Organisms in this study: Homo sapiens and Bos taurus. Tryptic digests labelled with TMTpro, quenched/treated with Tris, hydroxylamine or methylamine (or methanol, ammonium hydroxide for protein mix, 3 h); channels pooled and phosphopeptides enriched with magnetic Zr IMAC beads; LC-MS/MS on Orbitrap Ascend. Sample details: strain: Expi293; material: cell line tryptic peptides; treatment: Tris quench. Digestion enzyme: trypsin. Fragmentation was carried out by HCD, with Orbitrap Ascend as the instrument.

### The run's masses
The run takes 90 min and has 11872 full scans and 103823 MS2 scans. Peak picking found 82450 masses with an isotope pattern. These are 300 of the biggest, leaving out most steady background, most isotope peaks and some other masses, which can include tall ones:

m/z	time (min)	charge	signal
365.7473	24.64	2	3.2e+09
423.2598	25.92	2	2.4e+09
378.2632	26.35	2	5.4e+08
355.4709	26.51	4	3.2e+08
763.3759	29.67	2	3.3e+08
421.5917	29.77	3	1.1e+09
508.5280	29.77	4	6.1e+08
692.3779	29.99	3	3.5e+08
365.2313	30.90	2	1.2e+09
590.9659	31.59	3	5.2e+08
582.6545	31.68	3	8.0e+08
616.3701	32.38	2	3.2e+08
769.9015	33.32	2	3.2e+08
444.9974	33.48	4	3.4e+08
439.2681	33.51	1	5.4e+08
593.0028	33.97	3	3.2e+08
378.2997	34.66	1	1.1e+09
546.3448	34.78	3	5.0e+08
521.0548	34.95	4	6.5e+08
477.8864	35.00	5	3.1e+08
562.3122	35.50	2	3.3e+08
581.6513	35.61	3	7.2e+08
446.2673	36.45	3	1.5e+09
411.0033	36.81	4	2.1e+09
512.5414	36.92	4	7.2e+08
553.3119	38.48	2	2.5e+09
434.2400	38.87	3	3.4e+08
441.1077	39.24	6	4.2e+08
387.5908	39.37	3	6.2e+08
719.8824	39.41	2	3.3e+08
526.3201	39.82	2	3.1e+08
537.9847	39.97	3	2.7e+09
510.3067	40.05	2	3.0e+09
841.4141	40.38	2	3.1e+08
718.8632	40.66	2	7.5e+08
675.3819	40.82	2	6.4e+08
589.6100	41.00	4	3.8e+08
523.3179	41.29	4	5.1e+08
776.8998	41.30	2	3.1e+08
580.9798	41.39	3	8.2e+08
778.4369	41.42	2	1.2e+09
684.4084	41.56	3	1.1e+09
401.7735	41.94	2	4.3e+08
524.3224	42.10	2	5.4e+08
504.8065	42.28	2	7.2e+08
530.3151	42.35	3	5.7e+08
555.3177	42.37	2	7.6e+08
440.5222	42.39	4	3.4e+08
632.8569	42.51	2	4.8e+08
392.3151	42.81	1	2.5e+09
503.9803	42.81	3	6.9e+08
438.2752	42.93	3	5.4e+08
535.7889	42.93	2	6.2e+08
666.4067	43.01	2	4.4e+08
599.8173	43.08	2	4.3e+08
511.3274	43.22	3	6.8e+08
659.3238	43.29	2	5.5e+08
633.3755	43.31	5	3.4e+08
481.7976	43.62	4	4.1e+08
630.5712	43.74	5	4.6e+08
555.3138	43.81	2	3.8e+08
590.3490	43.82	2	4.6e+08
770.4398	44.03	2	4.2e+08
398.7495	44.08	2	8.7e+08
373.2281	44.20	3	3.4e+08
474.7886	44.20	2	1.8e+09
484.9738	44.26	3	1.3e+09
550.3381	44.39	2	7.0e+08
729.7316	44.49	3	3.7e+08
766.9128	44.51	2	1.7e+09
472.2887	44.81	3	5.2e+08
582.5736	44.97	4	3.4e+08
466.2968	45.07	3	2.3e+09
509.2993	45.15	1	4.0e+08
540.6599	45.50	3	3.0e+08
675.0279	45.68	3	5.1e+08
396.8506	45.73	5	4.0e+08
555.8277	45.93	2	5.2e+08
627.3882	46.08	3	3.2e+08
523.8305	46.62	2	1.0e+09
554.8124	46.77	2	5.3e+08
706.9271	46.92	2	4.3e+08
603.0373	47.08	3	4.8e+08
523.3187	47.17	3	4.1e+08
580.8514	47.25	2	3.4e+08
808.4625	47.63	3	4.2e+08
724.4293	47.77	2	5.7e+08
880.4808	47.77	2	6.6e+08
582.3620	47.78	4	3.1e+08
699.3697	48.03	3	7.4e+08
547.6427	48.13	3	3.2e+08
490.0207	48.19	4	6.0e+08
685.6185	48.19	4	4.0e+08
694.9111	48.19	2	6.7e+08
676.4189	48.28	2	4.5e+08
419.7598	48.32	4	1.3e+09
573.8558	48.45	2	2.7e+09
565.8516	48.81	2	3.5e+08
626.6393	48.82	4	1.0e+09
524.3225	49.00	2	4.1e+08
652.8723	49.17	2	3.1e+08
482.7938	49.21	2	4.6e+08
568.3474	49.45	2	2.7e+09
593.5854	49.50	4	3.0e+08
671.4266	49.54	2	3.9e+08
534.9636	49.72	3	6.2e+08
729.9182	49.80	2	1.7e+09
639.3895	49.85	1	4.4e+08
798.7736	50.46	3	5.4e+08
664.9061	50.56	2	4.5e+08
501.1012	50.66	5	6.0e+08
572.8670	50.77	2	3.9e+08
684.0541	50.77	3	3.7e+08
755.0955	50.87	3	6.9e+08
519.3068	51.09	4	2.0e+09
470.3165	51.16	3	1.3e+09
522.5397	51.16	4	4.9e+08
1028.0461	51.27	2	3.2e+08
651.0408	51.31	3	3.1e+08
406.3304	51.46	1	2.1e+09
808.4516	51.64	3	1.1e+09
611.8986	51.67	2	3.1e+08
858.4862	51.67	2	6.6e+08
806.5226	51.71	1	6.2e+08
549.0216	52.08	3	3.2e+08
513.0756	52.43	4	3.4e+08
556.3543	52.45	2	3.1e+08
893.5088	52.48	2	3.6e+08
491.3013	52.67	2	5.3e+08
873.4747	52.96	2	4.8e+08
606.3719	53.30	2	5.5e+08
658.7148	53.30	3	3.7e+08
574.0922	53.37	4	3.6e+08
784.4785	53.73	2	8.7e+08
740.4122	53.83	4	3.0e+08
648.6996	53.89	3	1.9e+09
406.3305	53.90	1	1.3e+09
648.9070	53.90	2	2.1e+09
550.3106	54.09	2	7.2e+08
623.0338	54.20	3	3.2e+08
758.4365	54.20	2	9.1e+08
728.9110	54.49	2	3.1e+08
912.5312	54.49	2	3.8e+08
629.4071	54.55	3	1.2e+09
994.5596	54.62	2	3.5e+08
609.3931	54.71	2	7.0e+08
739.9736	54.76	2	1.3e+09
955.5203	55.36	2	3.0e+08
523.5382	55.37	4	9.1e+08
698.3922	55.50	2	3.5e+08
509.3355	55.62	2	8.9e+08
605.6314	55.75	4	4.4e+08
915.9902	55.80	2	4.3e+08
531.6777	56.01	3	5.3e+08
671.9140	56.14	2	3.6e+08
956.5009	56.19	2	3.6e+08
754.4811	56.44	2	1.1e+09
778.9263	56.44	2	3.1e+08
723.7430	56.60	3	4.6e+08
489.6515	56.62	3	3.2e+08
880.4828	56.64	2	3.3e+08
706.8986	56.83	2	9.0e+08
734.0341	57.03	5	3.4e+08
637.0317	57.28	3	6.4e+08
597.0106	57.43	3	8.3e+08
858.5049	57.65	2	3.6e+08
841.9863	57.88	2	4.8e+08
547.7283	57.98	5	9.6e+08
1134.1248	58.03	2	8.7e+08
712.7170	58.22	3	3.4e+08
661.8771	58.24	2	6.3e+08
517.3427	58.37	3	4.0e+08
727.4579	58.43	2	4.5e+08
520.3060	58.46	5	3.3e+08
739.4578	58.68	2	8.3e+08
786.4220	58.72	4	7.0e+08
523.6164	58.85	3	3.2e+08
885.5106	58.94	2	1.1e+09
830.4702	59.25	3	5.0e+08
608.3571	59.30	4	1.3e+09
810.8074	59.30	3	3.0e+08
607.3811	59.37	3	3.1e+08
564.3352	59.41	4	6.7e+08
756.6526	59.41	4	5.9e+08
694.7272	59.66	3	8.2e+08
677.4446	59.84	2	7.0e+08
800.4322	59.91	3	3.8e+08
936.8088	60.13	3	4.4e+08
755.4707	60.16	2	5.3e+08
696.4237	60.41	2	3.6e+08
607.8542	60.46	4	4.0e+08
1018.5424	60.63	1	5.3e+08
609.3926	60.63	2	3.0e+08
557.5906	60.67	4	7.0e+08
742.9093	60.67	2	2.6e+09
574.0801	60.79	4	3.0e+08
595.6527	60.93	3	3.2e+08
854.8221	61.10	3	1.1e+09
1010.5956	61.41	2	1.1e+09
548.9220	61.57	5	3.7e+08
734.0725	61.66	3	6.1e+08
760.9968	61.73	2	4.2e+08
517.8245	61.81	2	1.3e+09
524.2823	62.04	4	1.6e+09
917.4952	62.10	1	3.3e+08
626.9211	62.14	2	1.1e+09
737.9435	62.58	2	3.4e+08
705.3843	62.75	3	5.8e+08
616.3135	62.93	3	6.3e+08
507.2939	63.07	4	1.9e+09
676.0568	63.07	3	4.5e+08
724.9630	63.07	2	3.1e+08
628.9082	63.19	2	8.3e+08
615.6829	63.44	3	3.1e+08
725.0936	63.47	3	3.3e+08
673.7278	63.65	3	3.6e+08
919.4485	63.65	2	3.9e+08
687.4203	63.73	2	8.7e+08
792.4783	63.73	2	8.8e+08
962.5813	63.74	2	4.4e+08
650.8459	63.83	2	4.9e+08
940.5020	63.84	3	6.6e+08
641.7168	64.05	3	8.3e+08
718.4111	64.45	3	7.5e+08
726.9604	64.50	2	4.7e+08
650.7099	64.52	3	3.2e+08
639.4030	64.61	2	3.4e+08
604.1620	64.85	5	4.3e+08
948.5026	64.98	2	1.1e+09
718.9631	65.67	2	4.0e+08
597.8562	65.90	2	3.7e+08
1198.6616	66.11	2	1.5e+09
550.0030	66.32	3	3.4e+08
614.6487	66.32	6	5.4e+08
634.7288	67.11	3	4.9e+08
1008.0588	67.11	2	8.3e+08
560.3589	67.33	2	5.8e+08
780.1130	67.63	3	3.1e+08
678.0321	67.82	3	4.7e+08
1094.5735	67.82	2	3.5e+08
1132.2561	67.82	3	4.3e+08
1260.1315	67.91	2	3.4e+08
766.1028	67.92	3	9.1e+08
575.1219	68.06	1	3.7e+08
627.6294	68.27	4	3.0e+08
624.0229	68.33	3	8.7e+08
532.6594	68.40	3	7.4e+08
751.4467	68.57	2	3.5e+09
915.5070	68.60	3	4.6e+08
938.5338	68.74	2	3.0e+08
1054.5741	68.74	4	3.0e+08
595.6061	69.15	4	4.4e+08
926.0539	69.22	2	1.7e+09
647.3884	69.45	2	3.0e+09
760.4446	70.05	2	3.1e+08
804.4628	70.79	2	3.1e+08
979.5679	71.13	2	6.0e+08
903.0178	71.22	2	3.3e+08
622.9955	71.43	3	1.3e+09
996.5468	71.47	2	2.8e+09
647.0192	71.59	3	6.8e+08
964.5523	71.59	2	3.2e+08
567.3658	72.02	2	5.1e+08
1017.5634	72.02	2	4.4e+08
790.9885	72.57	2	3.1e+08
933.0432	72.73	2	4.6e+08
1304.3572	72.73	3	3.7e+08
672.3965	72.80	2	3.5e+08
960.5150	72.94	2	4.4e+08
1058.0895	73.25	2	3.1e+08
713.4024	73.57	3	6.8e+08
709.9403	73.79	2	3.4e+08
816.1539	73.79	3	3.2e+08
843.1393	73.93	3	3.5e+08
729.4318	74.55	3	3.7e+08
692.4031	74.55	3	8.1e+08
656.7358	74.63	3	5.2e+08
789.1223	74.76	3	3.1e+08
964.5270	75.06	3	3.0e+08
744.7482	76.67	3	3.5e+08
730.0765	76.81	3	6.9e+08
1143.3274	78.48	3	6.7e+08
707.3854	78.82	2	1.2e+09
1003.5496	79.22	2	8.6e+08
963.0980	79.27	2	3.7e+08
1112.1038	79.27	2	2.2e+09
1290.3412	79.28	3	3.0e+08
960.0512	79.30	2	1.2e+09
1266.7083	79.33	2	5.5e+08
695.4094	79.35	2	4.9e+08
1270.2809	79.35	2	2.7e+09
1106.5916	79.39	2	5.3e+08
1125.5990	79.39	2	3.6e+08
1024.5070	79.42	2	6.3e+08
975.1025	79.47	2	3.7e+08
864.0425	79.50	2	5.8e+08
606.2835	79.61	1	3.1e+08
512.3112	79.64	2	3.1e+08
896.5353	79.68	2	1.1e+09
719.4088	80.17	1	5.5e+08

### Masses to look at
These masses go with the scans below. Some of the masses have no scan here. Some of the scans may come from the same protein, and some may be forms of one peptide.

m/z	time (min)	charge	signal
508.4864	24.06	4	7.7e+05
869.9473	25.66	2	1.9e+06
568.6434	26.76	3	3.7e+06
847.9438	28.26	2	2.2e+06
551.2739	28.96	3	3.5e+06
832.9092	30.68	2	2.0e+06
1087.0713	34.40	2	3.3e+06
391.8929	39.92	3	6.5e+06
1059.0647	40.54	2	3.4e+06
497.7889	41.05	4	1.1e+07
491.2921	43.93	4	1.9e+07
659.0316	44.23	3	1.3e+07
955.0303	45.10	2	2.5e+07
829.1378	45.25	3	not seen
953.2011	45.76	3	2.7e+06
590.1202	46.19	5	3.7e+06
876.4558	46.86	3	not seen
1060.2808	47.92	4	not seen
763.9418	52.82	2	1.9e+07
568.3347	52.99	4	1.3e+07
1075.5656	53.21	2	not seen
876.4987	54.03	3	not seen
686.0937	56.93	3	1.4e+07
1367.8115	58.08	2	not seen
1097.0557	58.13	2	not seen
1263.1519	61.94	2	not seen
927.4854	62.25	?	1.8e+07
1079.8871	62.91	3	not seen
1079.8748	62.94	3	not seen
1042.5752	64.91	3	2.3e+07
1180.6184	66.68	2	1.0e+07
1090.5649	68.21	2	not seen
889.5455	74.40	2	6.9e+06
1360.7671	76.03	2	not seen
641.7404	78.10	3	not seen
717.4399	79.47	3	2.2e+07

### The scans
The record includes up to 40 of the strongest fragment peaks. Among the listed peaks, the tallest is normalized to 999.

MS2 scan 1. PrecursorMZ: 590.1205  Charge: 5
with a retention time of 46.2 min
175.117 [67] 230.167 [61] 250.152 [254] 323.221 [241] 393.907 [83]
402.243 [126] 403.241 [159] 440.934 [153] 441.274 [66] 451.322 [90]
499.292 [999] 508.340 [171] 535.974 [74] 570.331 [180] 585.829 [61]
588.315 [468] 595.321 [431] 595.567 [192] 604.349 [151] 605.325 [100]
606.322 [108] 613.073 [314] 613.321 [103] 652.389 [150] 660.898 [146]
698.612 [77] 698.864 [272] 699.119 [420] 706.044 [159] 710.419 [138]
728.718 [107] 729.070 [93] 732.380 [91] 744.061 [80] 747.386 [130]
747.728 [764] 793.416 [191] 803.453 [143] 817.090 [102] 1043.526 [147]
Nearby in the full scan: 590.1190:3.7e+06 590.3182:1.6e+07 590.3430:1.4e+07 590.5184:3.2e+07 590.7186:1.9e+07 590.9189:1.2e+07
Peak assignments: none
Candidate: not identified

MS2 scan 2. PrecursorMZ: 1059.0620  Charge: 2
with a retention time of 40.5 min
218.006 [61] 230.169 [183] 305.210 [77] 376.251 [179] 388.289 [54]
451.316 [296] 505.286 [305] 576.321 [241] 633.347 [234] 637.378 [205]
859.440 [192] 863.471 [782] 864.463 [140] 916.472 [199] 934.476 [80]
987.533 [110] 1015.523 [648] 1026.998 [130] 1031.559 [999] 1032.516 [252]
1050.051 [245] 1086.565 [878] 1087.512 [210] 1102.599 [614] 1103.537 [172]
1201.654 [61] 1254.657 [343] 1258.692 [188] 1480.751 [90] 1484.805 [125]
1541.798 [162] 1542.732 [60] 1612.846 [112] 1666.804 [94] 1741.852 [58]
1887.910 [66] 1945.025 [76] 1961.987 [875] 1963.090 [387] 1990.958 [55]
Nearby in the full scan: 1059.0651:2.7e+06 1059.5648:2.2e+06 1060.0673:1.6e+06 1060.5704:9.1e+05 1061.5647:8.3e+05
Peak assignments:
305.210	intact tag
376.251	b1+
451.316	y1+
505.286	b2+
576.321	b3+
633.347	b4+
637.378	y3+
859.440	b6+
863.471	y5+
916.472	b7+
987.533	a8+
1015.523	b8+
1031.559	y7+
1050.051	precursor-H2O++
1086.565	b9+
1102.599	y8+
1201.654	y9+
1254.657	b11+
1258.692	y10+
1480.751	b13+
1484.805	y12+
1541.798	y13+
1612.846	y14+
1666.804	b15+
1741.852	y15+
Candidate: [+304.2071]-AEAGPEGVAPAPEGEK[+304.2071]
Reliability: 99%
Other possibilities: nothing close
Protein: Hypoxia up-regulated protein 1 (HYOU1, Q9Y4L1)

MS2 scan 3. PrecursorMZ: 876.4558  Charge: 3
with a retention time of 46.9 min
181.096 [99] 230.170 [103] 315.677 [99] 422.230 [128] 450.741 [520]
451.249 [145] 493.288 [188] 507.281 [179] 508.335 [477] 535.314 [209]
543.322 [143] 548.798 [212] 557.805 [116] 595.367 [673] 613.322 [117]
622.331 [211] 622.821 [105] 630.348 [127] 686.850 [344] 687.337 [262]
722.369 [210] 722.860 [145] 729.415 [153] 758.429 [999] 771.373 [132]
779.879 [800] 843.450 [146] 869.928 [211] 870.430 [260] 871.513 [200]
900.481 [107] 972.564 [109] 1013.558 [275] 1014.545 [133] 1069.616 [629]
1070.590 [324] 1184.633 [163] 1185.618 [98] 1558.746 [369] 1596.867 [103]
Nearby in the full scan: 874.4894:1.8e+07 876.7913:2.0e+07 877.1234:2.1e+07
Peak assignments:
315.677	b3++
422.230	b5++
450.741	b6++
507.281	b7++
508.335	y2+
535.314	y7++
543.322	b2+
548.798	b8-H2O++
557.805	b8++
595.367	y3+
613.322	b9-H2O++
622.331	b9++
630.348	b3+
686.850	b10++
722.369	b11++
729.415	b4+
758.429	y4+
771.373	b12-NH3++
779.879	b12++
843.450	b5+
869.928	b14-H2O++
870.430	b14-NH3++
871.513	y5+
900.481	b6+
972.564	y6+
1013.558	b7+
1069.616	y7+
1184.633	y8+
1558.746	b12+
Candidate: [+304.2071]-THSVNGITEEADPTIYSGK[+304.2071]
Reliability: 99%
Other possibilities: nothing close
Protein: Cold shock domain-containing protein E1 (CSDE1, O75534)

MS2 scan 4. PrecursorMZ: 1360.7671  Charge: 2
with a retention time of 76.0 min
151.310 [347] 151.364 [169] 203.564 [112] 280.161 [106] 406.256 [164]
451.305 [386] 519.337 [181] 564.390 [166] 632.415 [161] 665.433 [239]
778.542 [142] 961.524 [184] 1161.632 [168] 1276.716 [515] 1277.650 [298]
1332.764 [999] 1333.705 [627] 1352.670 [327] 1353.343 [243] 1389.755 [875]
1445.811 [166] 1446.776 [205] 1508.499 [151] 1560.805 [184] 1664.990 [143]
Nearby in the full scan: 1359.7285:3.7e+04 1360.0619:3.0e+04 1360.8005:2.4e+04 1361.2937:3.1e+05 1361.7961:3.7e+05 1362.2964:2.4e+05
Peak assignments: none
Candidate: unknown

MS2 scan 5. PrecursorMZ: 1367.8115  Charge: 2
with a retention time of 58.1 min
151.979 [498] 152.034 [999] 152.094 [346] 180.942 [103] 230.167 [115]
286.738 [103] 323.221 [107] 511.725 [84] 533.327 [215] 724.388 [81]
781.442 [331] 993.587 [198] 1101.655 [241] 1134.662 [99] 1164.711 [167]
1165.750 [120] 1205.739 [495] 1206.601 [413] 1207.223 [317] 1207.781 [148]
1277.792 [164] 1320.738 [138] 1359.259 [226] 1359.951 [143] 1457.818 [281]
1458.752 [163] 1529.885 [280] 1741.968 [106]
Peak assignments: none
Candidate: unassigned

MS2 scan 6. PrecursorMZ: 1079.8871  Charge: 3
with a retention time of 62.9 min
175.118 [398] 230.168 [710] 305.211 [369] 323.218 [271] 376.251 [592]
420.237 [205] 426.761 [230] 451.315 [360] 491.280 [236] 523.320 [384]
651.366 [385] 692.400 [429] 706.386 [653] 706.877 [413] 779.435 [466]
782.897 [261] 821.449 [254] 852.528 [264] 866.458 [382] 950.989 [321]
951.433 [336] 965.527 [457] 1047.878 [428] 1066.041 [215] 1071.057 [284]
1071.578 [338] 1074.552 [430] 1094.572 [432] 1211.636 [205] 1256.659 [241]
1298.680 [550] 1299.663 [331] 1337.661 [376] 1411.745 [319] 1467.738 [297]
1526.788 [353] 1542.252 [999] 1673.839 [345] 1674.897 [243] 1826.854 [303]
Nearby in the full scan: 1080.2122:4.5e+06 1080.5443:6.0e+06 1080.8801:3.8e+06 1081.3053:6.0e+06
Peak assignments:
175.118	y1+
305.211	intact tag
376.251	b1+
426.761	y5++
491.280	y6++
523.320	b2+
651.366	b3+
706.386	y10++
779.435	b4+
852.528	y5+
866.458	b5+
950.989	y14++
965.527	b6+
1094.572	b7+
1211.636	y8+
1298.680	y9+
1337.661	b9+
1411.745	y10+
1526.788	y11+
1673.839	y12+
1826.854	b13+
Candidate: [+304.2071]-AFQQSVEQDNLFDISTEEGSTK[+304.2071]R
Reliability: 90%
Other possibilities: nothing close
Protein: Protein RRP5 homolog (PDCD11, Q14690)

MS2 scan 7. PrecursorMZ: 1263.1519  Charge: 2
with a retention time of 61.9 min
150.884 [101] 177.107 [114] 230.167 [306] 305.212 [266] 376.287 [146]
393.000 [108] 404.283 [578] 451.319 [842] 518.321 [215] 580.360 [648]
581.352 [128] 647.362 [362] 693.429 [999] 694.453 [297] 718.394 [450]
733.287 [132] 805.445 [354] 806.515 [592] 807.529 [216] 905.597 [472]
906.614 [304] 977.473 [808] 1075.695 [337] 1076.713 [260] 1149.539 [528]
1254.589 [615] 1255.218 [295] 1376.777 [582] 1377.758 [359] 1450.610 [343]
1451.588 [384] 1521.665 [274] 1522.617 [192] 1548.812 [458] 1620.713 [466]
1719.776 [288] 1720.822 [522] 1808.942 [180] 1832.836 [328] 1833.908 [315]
Peak assignments:
305.212	intact tag
376.287	a1+
404.283	b1+
451.319	y1+
518.321	b2+
580.360	y2+
647.362	b3+
693.429	y3+
718.394	b4+
805.445	b5+
806.515	y4+
905.597	y5+
977.473	b7+
1075.695	y7+
1149.539	b9+
1376.777	y10+
1450.610	b12+
1521.665	b13+
1548.812	y12+
1620.713	b14+
1719.776	b15+
1832.836	b16+
Candidate: [+304.2071]-VNEASGDGDGEDAVVILEK[+304.2071]
Reliability: 99%
Other possibilities: nothing close
Protein: m7GpppX diphosphatase (DCPS, Q96C86)

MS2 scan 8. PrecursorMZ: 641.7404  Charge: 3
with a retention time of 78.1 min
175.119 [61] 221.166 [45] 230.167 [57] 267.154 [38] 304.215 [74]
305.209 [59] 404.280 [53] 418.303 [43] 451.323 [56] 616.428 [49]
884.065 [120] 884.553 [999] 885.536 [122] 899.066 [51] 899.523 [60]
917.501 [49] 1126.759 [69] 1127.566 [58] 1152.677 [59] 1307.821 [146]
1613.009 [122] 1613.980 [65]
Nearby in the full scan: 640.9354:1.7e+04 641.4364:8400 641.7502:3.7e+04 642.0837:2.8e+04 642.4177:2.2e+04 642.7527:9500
Peak assignments:
175.119	y1+
304.215	y2++
404.280	b1+
616.428	b3+
1307.821	y8+
Candidate: [+304.2071]-VVLPTFILEK[+304.2071]R
Reliability: 90%
Other possibilities: nothing close
Protein: Oxysterol-binding protein-related protein 11 (OSBPL11, Q9BXB4) (or a close relative)

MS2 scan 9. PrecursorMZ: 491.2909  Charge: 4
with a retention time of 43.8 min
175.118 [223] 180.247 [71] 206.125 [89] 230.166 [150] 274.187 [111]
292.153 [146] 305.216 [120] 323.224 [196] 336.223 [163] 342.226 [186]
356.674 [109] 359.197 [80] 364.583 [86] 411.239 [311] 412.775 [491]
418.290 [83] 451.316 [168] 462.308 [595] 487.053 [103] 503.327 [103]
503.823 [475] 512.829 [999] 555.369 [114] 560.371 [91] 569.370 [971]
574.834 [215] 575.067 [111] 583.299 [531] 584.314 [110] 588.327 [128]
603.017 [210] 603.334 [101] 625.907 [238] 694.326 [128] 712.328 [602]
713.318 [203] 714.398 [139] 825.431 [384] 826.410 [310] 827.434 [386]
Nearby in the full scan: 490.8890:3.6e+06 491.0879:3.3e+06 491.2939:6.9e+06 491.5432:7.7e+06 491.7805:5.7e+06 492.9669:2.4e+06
Peak assignments:
175.118	y1+
206.125	y3++
274.187	y2+
292.153	y5++
356.674	y6++
411.239	y3+
412.775	b2++
462.308	b3++
503.823	b4-H2O++
512.829	b4++
560.371	b5-H2O++
569.370	b5++
583.299	y5+
625.907	b6++
694.326	y6-H2O+
712.328	y6+
825.431	y7+
Candidate: [+304.2071]-SK[+304.2071]VTLLEGDHVR
Reliability: 99%
Other possibilities: nothing close
Protein: Cold shock domain-containing protein E1 (CSDE1, O75534)

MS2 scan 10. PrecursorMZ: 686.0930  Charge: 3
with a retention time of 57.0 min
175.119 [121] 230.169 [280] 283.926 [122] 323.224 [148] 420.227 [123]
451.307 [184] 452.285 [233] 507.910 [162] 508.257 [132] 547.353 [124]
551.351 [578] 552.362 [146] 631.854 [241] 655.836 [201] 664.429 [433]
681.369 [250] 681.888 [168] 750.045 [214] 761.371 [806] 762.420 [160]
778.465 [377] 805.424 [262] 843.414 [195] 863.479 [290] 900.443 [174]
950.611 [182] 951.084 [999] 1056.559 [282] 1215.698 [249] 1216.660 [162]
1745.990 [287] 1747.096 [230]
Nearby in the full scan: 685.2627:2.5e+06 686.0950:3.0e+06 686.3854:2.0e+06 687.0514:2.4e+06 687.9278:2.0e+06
Peak assignments: none
Candidate: not identified

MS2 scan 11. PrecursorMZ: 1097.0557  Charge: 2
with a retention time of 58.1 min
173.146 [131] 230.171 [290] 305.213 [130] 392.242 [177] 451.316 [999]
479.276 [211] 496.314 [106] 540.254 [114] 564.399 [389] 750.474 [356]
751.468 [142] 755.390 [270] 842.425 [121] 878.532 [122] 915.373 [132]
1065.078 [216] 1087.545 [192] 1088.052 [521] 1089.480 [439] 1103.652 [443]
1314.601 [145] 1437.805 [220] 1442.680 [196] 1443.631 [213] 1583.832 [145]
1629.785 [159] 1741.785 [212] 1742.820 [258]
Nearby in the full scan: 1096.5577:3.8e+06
Peak assignments:
305.213	intact tag
392.242	b1+
451.316	y1+
479.276	b2+
540.254	internal PQQW
564.399	y2+
750.474	y3+
755.390	b4+
842.425	b5+
878.532	y4+
1087.545	precursor-H2O++
1088.052	precursor-NH3++
1089.480	b7+
1103.652	y6+
1314.601	b9+
1442.680	b10+
1741.785	b12+
Candidate: [+304.2071]-SSFESSC[+57.0215]PQQWIK[+304.2071] selected as M+1
Reliability: 99%
Other possibilities: nothing close
Protein: Cytochrome c oxidase assembly factor 6 homolog (COA6, Q5JTJ3)

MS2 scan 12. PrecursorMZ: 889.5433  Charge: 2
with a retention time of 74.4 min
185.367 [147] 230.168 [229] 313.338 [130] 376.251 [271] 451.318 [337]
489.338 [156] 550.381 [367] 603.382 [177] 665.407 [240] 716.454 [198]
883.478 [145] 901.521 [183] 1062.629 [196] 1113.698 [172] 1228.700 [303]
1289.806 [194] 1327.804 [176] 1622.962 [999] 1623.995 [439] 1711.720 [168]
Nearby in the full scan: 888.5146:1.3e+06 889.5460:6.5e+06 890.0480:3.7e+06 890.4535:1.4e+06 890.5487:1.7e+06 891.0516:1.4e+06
Peak assignments:
376.251	b1+
451.318	y1+
489.338	b2+
550.381	y2+
603.382	b3+
665.407	y3+
716.454	b4+
1062.629	y7+
1113.698	b8+
1228.700	b9+
1327.804	b10+
Candidate: [+304.2071]-AINIGQLVDVK[+304.2071]
Reliability: 99%
Other possibilities: nothing close
Protein: Protein RRP5 homolog (PDCD11, Q14690)

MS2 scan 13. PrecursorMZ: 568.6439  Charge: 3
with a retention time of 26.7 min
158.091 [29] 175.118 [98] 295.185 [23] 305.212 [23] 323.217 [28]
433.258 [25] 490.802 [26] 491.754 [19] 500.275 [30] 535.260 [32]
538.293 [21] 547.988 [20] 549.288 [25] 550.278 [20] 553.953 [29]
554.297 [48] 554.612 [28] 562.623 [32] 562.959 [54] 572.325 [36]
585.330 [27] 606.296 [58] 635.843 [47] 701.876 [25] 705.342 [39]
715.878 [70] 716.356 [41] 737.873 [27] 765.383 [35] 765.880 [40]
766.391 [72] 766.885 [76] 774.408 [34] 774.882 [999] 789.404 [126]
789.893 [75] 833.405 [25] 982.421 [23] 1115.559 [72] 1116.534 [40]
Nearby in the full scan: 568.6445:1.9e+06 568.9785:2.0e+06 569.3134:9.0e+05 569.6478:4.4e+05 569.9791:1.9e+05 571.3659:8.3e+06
Peak assignments:
158.091	y1-NH3+
175.118	y1+
295.185	b2++
305.212	intact tag
500.275	b6++
535.260	y4+
549.288	y10-H2O++
562.959	precursor-NH3+++
585.330	b8++
606.296	y5+
715.878	b10++
833.405	y7+
1115.559	y10+
Candidate: [+304.2071]-QRPGQQVATC[+57.0215]VR
Reliability: 90%
Other possibilities: nothing close
Protein: Cold shock domain-containing protein E1 (CSDE1, O75534)

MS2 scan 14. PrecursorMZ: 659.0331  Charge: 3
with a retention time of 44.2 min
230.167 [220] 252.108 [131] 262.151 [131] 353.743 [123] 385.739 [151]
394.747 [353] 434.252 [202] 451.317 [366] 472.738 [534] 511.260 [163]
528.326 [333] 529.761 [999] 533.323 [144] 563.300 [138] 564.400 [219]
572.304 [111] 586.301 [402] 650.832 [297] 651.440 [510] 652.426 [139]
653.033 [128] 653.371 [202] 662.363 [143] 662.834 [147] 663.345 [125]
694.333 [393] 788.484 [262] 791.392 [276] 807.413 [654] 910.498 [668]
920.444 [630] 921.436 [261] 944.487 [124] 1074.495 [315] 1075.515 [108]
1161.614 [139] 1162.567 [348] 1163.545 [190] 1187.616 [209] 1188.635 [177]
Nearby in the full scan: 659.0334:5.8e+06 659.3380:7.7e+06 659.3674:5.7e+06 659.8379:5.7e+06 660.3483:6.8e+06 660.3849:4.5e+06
Peak assignments:
385.739	y4-H2O++
394.747	y4++
434.252	b1+
451.317	y1+
528.326	y7++
533.323	b2+
564.400	y2+
651.440	y3+
653.033	precursor-H2O+++
653.371	precursor-H2O+++ 13C
662.363	b3+
662.834	b9++
788.484	y4+
791.392	b4+
920.444	b5+
1187.616	b8+
Candidate: [+304.2071]-EVEEEPGIHSLK[+304.2071]
Reliability: 99%
Other possibilities: nothing close
Protein: Hypoxia up-regulated protein 1 (HYOU1, Q9Y4L1)

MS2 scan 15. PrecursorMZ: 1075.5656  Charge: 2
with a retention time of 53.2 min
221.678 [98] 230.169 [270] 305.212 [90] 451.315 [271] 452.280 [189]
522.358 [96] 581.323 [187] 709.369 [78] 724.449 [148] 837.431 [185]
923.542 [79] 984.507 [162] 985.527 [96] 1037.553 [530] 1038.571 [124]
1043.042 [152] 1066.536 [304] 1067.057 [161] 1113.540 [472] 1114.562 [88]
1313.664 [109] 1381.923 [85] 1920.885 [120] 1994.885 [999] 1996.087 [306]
Peak assignments:
305.212	intact tag
451.315	y1+
452.280	b1+
522.358	y2+
581.323	b2+
709.369	b4+
724.449	y4+
837.431	b5+
984.507	b6+
1066.536	precursor-H2O++
1067.057	precursor-NH3++
1113.540	b7+
1313.664	y9+
Candidate: [+304.2071]-FEAGQFEPSETTAK[+304.2071]
Reliability: 90%
Other possibilities: nothing close
Protein: Cytochrome c oxidase assembly factor 6 homolog (COA6, Q5JTJ3)

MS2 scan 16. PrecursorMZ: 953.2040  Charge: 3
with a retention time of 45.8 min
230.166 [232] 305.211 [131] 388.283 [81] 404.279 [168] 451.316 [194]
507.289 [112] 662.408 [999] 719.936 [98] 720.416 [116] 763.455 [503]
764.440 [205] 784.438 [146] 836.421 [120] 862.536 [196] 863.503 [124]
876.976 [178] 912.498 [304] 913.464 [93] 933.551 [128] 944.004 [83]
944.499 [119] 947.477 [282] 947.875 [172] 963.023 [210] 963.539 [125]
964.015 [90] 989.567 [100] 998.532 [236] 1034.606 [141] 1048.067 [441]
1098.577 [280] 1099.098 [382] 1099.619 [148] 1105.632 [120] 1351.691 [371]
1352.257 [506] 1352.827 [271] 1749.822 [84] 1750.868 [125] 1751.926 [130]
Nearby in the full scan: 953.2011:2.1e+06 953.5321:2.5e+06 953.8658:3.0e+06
Peak assignments:
305.211	intact tag
404.279	b1+
451.316	y1+
662.408	y3+
763.455	y4+
784.438	b9++
836.421	b5+
862.536	y5+
876.976	b11++
912.498	b12++
933.551	y6+
963.023	b13++
998.532	b14++
1034.606	y7+
1048.067	b15++
1098.577	b16++
1105.632	y8+
Candidate: [+304.2071]-VSESEGK[+304.2071]LEGQATAVTPNK[+304.2071]
Reliability: 99%
Other possibilities: nothing close
Protein: Oxysterol-binding protein-related protein 11 (OSBPL11, Q9BXB4)

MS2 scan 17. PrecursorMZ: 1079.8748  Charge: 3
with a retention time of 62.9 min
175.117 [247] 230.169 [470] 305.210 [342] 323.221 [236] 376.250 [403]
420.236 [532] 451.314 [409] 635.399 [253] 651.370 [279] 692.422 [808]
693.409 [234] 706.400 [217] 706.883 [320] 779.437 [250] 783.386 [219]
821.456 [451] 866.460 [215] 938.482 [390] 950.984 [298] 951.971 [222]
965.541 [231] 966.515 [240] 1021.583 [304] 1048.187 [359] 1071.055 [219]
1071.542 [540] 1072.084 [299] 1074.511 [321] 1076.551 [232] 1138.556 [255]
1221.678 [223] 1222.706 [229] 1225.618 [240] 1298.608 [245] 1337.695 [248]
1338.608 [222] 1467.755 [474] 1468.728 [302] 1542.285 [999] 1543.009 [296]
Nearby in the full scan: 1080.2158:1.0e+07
Same precursor as scan 6 and at about the same time. Recurring here: scan 6's b1+, b3+, b4+, b5+, b6+, y1+, y10++ and y14++.
Peak assignments:
175.117	y1+
305.210	intact tag
376.250	b1+
651.370	b3+
706.400	y10++
779.437	b4+
866.460	b5+
950.984	y14++
965.541	b6+
1076.551	b7-H2O+
Candidate: [+304.2071]-AFQQSVEQDNLFDISTEEGSTK[+304.2071]R
Reliability: 90%
Other possibilities: nothing close
Protein: Protein RRP5 homolog (PDCD11, Q14690)
Probable second peptide in the scan: [+304.2071]-DAGYGGLSLSIEGPSK[+304.2071] (2+), giving y1+ 451.314, y3+ 635.399, y4+ 692.422, b7+ 938.482, y7+ 1021.583, b12+ 1467.755

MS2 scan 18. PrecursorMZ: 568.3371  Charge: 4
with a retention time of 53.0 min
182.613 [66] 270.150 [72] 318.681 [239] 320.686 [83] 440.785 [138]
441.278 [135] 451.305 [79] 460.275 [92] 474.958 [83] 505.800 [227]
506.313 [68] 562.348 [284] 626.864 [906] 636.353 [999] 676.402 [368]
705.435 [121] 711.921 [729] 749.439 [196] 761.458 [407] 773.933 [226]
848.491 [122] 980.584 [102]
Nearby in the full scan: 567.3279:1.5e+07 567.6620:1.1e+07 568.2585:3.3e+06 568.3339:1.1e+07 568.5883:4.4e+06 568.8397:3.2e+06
Peak assignments:
270.150	y4++
318.681	y5++
460.275	y8++
505.800	b4++
562.348	b5++
626.864	b6++
636.353	y5+
676.402	b7++
711.921	b8++
749.439	y6+
761.458	b9++
Candidate: [+304.2071]-TK[+304.2071]DGLEVAVLPHNIR
Reliability: 99%
Other possibilities: nothing close
Protein: Protein RRP5 homolog (PDCD11, Q14690)

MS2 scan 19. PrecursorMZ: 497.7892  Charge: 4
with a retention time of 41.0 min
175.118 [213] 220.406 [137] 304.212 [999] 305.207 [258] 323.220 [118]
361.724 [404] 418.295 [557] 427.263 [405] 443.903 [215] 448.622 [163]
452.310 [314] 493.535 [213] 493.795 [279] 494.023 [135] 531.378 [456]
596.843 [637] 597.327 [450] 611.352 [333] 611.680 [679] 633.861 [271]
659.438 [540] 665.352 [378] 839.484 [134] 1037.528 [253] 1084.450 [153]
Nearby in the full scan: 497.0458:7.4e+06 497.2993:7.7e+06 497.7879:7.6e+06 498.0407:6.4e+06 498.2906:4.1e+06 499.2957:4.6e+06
Peak assignments:
175.118	y1+
304.212	y2++
361.724	y3++
418.295	b1+
427.263	b5++
443.903	y9+++
493.535	precursor-NH3++++
531.378	b2+
633.861	b9++
659.438	b3+
665.352	y9++
Candidate: [+304.2071]-LLQHGINADDK[+304.2071]R
Reliability: 99%
Other possibilities: nothing close
Protein: Importin-9 (IPO9, Q96P70)

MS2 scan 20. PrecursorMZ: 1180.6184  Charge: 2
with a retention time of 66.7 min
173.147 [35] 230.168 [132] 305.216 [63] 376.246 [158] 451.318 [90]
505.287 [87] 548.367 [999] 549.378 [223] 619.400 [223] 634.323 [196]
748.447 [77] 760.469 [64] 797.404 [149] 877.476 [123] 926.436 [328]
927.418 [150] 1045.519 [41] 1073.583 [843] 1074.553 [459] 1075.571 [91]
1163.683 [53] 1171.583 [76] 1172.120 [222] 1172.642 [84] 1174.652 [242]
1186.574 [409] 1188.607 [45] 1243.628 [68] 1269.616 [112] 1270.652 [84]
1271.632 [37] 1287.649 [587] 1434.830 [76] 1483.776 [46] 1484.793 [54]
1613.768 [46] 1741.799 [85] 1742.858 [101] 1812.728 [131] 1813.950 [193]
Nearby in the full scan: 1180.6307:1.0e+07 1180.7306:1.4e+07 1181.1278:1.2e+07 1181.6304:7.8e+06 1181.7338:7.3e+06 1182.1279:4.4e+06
Peak assignments:
376.246	b1+
451.318	y1+
505.287	b2+
548.367	y2+
619.400	y3+
634.323	b3+
748.447	y4+
797.404	b4+
877.476	y5+
926.436	b5+
1172.120	precursor-NH3++
1174.652	y8+
1186.574	b7+
1269.616	b8-H2O+
1287.649	b8+
1434.830	y10+
1483.776	b10+
Candidate: [+304.2071]-AEEYEFLTPVEEAPK[+304.2071]
Reliability: 99%
Other possibilities: nothing close
Protein: Rho GDP-dissociation inhibitor 1 (ARHGDIA, P52565)

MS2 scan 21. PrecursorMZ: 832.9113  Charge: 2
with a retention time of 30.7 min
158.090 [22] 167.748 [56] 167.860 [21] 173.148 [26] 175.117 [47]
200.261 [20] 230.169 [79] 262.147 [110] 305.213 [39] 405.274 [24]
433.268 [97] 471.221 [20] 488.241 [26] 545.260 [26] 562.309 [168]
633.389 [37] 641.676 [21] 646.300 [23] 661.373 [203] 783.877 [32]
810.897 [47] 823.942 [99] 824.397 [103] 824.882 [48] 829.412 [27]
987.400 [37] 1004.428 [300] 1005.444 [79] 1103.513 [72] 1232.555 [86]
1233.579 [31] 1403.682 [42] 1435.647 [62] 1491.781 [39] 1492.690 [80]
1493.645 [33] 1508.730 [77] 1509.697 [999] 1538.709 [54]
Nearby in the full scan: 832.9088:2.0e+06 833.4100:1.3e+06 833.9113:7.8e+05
Peak assignments:
158.090	y1-NH3+
175.117	y1+
262.147	y2+
305.213	intact tag
405.274	a1+
433.268	b1+
471.221	y4-NH3+
488.241	y4+
545.260	y5+
562.309	b2+
633.389	a3+
646.300	y6+
661.373	b3+
824.397	precursor-NH3++
987.400	y9-NH3+
1004.428	y9+
1103.513	y10+
1232.555	y11+
1403.682	b10+
Candidate: [+304.2071]-QEVPTC[+57.0215]TGPESR
Reliability: 99%
Other possibilities: nothing close
Protein: Constitutive coactivator of peroxisome proliferator-activated receptor gamma (FAM120B, Q96EK7)

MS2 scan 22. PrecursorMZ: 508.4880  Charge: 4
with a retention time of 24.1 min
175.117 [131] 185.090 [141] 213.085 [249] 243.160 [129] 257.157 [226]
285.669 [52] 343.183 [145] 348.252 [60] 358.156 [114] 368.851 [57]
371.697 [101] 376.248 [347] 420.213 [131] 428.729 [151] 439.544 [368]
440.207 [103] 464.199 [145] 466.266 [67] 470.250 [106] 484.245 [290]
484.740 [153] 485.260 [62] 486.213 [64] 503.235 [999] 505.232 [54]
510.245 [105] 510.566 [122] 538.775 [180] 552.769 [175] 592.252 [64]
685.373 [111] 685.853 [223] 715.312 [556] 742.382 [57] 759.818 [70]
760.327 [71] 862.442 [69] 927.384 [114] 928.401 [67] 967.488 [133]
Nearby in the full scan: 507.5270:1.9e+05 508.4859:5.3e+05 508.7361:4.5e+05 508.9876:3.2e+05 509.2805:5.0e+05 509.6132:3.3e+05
Peak assignments:
175.117	y1+
185.090	internal PD-CO
213.085	internal PD
257.157	b2++
285.669	b3++
343.183	b4++
348.252	a1+
358.156	y6++
368.851	b8+++
376.248	b1+
420.213	b6++
439.544	b10+++
464.199	y8++
484.245	b7++
486.213	y4-NH3+
503.235	y4+
552.769	b8++
715.312	y6+
742.382	b5+
759.818	y14++
927.384	y8+
967.488	b7+
Candidate: [+304.2071]-AHGDGPQHPDPDPC[+57.0215]AR
Reliability: 99%
Other possibilities: nothing close
Protein: Protein Aster-A (GRAMD1A, Q96CP6)

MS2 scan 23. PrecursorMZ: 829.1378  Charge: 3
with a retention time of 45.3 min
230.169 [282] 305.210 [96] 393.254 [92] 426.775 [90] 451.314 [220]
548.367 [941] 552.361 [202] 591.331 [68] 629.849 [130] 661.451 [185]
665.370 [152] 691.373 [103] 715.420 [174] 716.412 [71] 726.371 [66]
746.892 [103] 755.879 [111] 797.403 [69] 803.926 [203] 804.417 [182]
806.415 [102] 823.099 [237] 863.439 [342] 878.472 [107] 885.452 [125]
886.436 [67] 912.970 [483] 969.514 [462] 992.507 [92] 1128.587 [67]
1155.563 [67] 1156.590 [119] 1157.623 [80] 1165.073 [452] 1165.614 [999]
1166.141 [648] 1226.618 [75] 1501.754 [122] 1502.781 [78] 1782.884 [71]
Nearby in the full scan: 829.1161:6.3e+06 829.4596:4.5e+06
Peak assignments:
305.210	intact tag
451.314	y1+
548.367	y2+
591.331	b5++
661.451	y3+
691.373	b7++
746.892	b8-H2O++
797.403	b9-H2O++
806.415	b9++
863.439	b10++
912.970	b11++
969.514	b12++
Candidate: [+304.2071]-EGK[+304.2071]EEAEETNVLPK[+304.2071]
Reliability: 90%
Other possibilities: nothing close
Protein: Protein RRP5 homolog (PDCD11, Q14690)

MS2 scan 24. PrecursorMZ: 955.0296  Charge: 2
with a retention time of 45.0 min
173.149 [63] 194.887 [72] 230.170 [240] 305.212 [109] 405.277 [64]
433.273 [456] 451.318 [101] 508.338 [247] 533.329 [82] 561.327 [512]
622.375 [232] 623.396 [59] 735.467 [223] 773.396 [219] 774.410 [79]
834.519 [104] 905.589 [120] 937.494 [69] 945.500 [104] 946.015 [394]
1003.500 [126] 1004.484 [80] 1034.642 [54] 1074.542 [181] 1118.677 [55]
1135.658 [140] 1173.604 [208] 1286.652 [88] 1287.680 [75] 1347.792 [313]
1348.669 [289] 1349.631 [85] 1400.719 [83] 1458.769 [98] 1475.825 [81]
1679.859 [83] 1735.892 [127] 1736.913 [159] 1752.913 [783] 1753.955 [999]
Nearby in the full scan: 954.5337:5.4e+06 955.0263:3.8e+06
Peak assignments:
305.212	intact tag
405.277	a1+
433.273	b1+
451.318	y1+
508.338	y2+
533.329	a2+
561.327	b2+
622.375	y3+
735.467	y4+
773.396	b4+
905.589	y6+
946.015	precursor-NH3++
1003.500	b6+
1074.542	b7+
1135.658	y8+
1173.604	b8+
1400.719	b10+
1458.769	y11-NH3+
1475.825	y11+
Candidate: [+304.2071]-QQPDTEAVLNGK[+304.2071] selected as M+1
Reliability: 90%
Other possibilities: nothing close
Protein: Methylosome subunit pICln (CLNS1A, P54105)

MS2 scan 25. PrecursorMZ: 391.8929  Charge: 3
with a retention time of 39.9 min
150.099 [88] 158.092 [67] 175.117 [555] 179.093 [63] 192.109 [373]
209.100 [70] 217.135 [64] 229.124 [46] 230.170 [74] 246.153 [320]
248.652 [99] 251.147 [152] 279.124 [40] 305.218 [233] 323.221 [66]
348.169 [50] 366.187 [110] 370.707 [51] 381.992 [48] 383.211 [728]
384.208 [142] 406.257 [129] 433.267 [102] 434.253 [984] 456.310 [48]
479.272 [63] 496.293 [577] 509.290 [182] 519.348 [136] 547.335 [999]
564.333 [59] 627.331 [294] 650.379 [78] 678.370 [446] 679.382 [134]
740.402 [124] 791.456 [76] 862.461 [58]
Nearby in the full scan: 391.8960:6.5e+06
Peak assignments:
158.092	y1-NH3+
175.117	y1+
192.109	y3++
209.100	internal HA
229.124	y2-NH3+
246.153	y2+
248.652	y4++
251.147	internal LH
366.187	y3-NH3+
370.707	y6++
383.211	y3+
406.257	a1+
434.253	b1+
479.272	y4-NH3+
496.293	y4+
547.335	b2+
627.331	y5+
650.379	a3+
678.370	b3+
791.456	b4+
Candidate: [+304.2071]-ELMLHAR
Reliability: 99%
Other possibilities: nothing close
Protein: All-trans retinoic acid-induced differentiation factor (ATRAID, Q6UW56)

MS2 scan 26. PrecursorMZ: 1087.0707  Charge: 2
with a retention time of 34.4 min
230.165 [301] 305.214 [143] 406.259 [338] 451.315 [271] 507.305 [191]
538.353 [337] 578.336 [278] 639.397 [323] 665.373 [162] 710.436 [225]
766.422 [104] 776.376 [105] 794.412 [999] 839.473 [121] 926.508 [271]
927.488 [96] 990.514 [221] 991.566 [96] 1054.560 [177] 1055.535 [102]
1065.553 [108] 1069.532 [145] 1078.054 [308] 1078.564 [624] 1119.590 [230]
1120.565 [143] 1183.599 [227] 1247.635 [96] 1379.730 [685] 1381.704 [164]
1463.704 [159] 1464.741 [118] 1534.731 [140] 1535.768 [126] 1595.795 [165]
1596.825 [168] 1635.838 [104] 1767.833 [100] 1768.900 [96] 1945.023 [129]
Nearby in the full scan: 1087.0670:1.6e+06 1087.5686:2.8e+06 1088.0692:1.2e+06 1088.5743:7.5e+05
Peak assignments:
305.214	intact tag
406.259	b1+
451.315	y1+
507.305	b2+
538.353	y2+
578.336	b3+
639.397	y3+
665.373	b4+
710.436	y4+
766.422	a5+
794.412	b5+
839.473	y5+
926.508	y6+
1054.560	y7+
1078.054	precursor-H2O++
1078.564	precursor-NH3++
1119.590	b8+
1183.599	y8+
1247.635	b9+
1379.730	y10+
1463.704	b11+
1534.731	b12+
1595.795	y12+
Candidate: [+304.2071]-TTASEPVEQSEATSK[+304.2071]
Reliability: 99%
Other possibilities: nothing close
Protein: Pre-mRNA-splicing regulator WTAP (WTAP, Q15007)

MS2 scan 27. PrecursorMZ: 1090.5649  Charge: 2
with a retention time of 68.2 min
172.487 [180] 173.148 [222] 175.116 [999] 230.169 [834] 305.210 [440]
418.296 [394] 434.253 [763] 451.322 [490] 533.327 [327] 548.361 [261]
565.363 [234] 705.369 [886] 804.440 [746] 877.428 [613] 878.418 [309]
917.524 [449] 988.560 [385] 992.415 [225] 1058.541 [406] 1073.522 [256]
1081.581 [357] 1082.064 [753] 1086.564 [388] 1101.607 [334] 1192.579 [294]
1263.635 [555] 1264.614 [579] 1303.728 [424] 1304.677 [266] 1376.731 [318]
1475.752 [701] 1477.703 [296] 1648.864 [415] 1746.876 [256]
Peak assignments:
175.116	y1+
434.253	b1+
533.327	b2+
705.369	b4+
804.440	b5+
877.428	y9+
917.524	b6+
988.560	b7+
1081.581	precursor-H2O++
1082.064	precursor-NH3++
1192.579	y12+
1263.635	y13+
1303.728	b10+
1475.752	y15+
1746.876	y18+
Candidate: [+304.2071]-EVGDVIALSDITSSGAADR
Reliability: 90%
Other possibilities: nothing close
Protein: Protein Aster-A (GRAMD1A, Q96CP6)

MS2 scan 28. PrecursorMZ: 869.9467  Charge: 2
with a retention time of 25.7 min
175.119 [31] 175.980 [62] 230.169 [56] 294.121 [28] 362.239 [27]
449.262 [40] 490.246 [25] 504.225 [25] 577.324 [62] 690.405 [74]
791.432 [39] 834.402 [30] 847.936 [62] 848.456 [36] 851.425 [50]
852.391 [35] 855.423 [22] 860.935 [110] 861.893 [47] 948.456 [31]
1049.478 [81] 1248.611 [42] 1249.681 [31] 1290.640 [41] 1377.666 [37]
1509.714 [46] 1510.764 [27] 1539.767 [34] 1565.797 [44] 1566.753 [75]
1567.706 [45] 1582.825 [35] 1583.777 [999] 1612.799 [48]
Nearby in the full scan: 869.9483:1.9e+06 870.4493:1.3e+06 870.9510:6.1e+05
Peak assignments:
175.119	y1+
362.239	b1+
449.262	b2+
577.324	b3+
690.405	b4+
860.935	precursor-H2O++
948.456	y8+
1049.478	y9+
1290.640	y11+
1377.666	y12+
Candidate: [+304.2071]-GSQITQQSTNQSR
Reliability: 99%
Other possibilities: nothing close
Protein: Cyclin-dependent kinase 9 (CDK9, P50750)

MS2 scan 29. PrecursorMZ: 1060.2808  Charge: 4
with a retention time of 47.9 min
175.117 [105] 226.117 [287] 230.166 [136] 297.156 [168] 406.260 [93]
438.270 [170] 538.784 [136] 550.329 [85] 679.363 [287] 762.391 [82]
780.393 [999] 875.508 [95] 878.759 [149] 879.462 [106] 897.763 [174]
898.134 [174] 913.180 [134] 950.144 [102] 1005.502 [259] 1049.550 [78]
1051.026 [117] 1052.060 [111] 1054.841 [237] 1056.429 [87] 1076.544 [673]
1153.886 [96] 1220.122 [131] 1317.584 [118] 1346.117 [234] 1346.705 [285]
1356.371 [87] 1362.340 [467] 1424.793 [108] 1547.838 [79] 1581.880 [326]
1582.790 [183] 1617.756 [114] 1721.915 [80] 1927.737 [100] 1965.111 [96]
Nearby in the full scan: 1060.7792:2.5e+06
Peak assignments:
175.117	y1+
406.260	b1+
438.270	y5++
679.363	b4+
762.391	b5-H2O+
780.393	b5+
1005.502	b7+
1054.841	y30+++
1076.544	b8+
1617.756	b32++
Candidate: [+304.2071]-TGSETPQAPMSGVGPVSGGPGGFGRGSQGANFEGPNK[+304.2071]R
Reliability: 60%
Other possibilities: nothing close
Protein: Paraspeckle component 1 (PSPC1, Q1LZD9, Bos taurus), if the peptide is right

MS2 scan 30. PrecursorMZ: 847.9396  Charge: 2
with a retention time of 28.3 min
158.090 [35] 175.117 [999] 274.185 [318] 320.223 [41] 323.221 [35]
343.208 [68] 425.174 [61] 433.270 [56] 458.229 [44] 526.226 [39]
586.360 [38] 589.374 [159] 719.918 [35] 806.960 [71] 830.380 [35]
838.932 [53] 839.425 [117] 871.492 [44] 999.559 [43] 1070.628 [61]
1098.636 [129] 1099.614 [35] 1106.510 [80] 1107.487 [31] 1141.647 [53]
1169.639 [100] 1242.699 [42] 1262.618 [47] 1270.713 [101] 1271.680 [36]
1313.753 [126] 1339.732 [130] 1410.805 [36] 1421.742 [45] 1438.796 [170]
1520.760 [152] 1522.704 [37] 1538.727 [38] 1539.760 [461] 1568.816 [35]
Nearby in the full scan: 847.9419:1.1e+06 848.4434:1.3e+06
Against scan 13, this peptide measures about 9.05 Da lighter. Recurring here: that scan's y1+. Shifted by that mass: that scan's y4+ to 526.226, y10+ to 1106.510.
Peak assignments:
158.090	y1-NH3+
175.117	y1+
274.185	y2+
425.174	y3+
433.270	b1+
526.226	y4+
589.374	b2+
838.932	precursor-H2O++
839.425	precursor-NH3++
871.492	b5+
999.559	b6+
1070.628	a7+
1098.636	b7+
1106.510	y10+
1262.618	y11+
1270.713	b9+
1520.760	b11+
Candidate: [+304.2071]-QRPGQQVATC[+47.9847]VR
Reliability: 90%
Other possibilities: nothing close
Protein: Cold shock domain-containing protein E1 (CSDE1, O75534)

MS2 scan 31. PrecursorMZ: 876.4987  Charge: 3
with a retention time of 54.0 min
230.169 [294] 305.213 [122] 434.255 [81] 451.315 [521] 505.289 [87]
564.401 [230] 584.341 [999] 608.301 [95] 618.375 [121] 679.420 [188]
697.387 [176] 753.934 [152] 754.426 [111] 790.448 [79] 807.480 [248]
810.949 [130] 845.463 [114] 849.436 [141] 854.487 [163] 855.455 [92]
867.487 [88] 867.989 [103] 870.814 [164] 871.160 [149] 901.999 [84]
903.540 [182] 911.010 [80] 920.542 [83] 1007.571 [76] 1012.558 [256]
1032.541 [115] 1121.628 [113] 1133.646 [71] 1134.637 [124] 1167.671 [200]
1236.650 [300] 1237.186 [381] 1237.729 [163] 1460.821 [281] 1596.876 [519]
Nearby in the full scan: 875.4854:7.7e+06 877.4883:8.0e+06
Peak assignments:
305.213	intact tag
451.315	y1+
564.401	y2+
584.341	b5++
679.420	y3+
697.387	b7++
753.934	b8++
790.448	y4-NH3+
807.480	y4+
810.949	b9++
845.463	b10-H2O++
854.487	b10++
870.814	precursor-NH3+++
901.999	b11-H2O++
903.540	y5-NH3+
911.010	b11++
1032.541	b13++
1121.628	y7+
1167.671	b5+
1460.821	y10+
Candidate: [+304.2071]-SK[+304.2071]VEDPEINSIQDIK[+304.2071]
Reliability: 99%
Other possibilities: nothing close
Protein: Protein RRP5 homolog (PDCD11, Q14690)

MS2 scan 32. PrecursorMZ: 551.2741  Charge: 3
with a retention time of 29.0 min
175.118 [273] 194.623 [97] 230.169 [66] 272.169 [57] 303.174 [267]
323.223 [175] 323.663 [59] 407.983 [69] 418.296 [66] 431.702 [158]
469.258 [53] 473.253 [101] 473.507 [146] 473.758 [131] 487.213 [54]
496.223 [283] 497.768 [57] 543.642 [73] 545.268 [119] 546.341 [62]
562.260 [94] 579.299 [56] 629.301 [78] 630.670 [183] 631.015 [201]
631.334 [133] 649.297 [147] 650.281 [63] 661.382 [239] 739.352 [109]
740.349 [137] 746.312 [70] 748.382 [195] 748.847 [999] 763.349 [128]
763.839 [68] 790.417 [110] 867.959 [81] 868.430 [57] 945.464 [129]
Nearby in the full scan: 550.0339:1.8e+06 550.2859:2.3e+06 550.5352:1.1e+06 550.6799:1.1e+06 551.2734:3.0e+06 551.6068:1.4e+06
Peak assignments:
175.118	y1+
194.623	y3++
323.663	y5++
418.296	b1+
431.702	y7++
487.213	y8-H2O++
496.223	y8++
545.268	precursor-H2O+++
629.301	y5-NH3+
661.382	b4+
739.352	b11++
790.417	b5+
Candidate: [+304.2071]-LGADESEEEGRR
Reliability: 99%
Other possibilities: nothing close
Protein: Nardilysin (NRDC, O43847)

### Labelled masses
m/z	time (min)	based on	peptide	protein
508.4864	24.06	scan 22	[+304.2071]-AHGDGPQHPDPDPC[+57.0215]AR	GRAMD1A
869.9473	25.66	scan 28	[+304.2071]-GSQITQQSTNQSR	CDK9
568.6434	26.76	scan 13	[+304.2071]-QRPGQQVATC[+57.0215]VR	CSDE1
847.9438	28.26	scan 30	[+304.2071]-QRPGQQVATC[+47.9847]VR	CSDE1
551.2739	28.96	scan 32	[+304.2071]-LGADESEEEGRR	NRDC
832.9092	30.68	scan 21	[+304.2071]-QEVPTC[+57.0215]TGPESR	FAM120B
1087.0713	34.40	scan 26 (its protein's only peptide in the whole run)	[+304.2071]-TTASEPVEQSEATSK[+304.2071]	WTAP (rests on one peptide)
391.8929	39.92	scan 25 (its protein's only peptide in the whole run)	[+304.2071]-ELMLHAR	ATRAID (rests on one peptide)
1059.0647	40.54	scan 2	[+304.2071]-AEAGPEGVAPAPEGEK[+304.2071]	HYOU1
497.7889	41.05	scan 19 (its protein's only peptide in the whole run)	[+304.2071]-LLQHGINADDK[+304.2071]R	IPO9 (rests on one peptide)
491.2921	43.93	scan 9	[+304.2071]-SK[+304.2071]VTLLEGDHVR	CSDE1
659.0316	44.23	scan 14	[+304.2071]-EVEEEPGIHSLK[+304.2071]	HYOU1
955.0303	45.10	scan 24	[+304.2071]-QQPDTEAVLNGK[+304.2071] selected as M+1	CLNS1A
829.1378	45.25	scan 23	[+304.2071]-EGK[+304.2071]EEAEETNVLPK[+304.2071]	PDCD11
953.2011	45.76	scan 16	[+304.2071]-VSESEGK[+304.2071]LEGQATAVTPNK[+304.2071]	OSBPL11
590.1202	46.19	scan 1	unknown	-
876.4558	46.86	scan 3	[+304.2071]-THSVNGITEEADPTIYSGK[+304.2071]	CSDE1
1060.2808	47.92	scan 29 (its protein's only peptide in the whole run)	[+304.2071]-TGSETPQAPMSGVGPVSGGPGGFGRGSQGANFEGPNK[+304.2071]R (uncertain)	PSPC1, if the peptide is right (rests on one peptide)
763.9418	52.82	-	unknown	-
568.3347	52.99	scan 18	[+304.2071]-TK[+304.2071]DGLEVAVLPHNIR	PDCD11
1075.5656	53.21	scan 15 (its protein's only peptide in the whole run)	[+304.2071]-FEAGQFEPSETTAK[+304.2071]	COA6 (rests on one peptide)
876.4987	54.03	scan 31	[+304.2071]-SK[+304.2071]VEDPEINSIQDIK[+304.2071]	PDCD11
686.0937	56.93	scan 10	unknown	-
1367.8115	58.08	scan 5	unknown	-
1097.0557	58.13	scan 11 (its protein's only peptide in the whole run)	[+304.2071]-SSFESSC[+57.0215]PQQWIK[+304.2071] selected as M+1	COA6 (rests on one peptide)
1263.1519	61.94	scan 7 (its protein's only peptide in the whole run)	[+304.2071]-VNEASGDGDGEDAVVILEK[+304.2071]	DCPS (rests on one peptide)
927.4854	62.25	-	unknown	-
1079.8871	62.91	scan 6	[+304.2071]-AFQQSVEQDNLFDISTEEGSTK[+304.2071]R	PDCD11
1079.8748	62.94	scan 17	[+304.2071]-AFQQSVEQDNLFDISTEEGSTK[+304.2071]R	PDCD11
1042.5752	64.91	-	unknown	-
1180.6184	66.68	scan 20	[+304.2071]-AEEYEFLTPVEEAPK[+304.2071]	ARHGDIA
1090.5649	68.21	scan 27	[+304.2071]-EVGDVIALSDITSSGAADR	GRAMD1A
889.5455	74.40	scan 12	[+304.2071]-AINIGQLVDVK[+304.2071]	PDCD11
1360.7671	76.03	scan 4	unknown	-
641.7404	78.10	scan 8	[+304.2071]-VVLPTFILEK[+304.2071]R	OSBPL11 (or a close relative)
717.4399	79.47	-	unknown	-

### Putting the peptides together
- Scans 2 and 14: 2 peptides of Hypoxia up-regulated protein 1 (HYOU1, Q9Y4L1). These scans cover residues 452-463 and 670-685 of its 999 residues.
- Scans 3, 9, 13 and 30: 3 peptides of Cold shock domain-containing protein E1 (CSDE1, O75534). These scans cover residues 306-317, 497-508 and 582-600 of its 798 residues.
- Scans 6, 12, 17, 18, 23 and 31: 5 peptides of Protein RRP5 homolog (PDCD11, Q14690). These scans cover residues 22-44, 632-642, 647-661, 1308-1322 and 1506-1519 of its 1871 residues.
- Scans 8 and 16: 2 peptides of Oxysterol-binding protein-related protein 11 (OSBPL11, Q9BXB4). These scans cover residues 12-30 and 386-396 of its 747 residues. 1 of the peptides could also come from a close relative.
- Scans 11 and 15: 2 peptides of Cytochrome c oxidase assembly factor 6 homolog (COA6, Q5JTJ3). These scans cover residues 84-96 and 111-124 of its 125 residues.
- Scans 22 and 27: 2 peptides of Protein Aster-A (GRAMD1A, Q96CP6). These scans cover residues 244-262 and 563-578 of its 724 residues.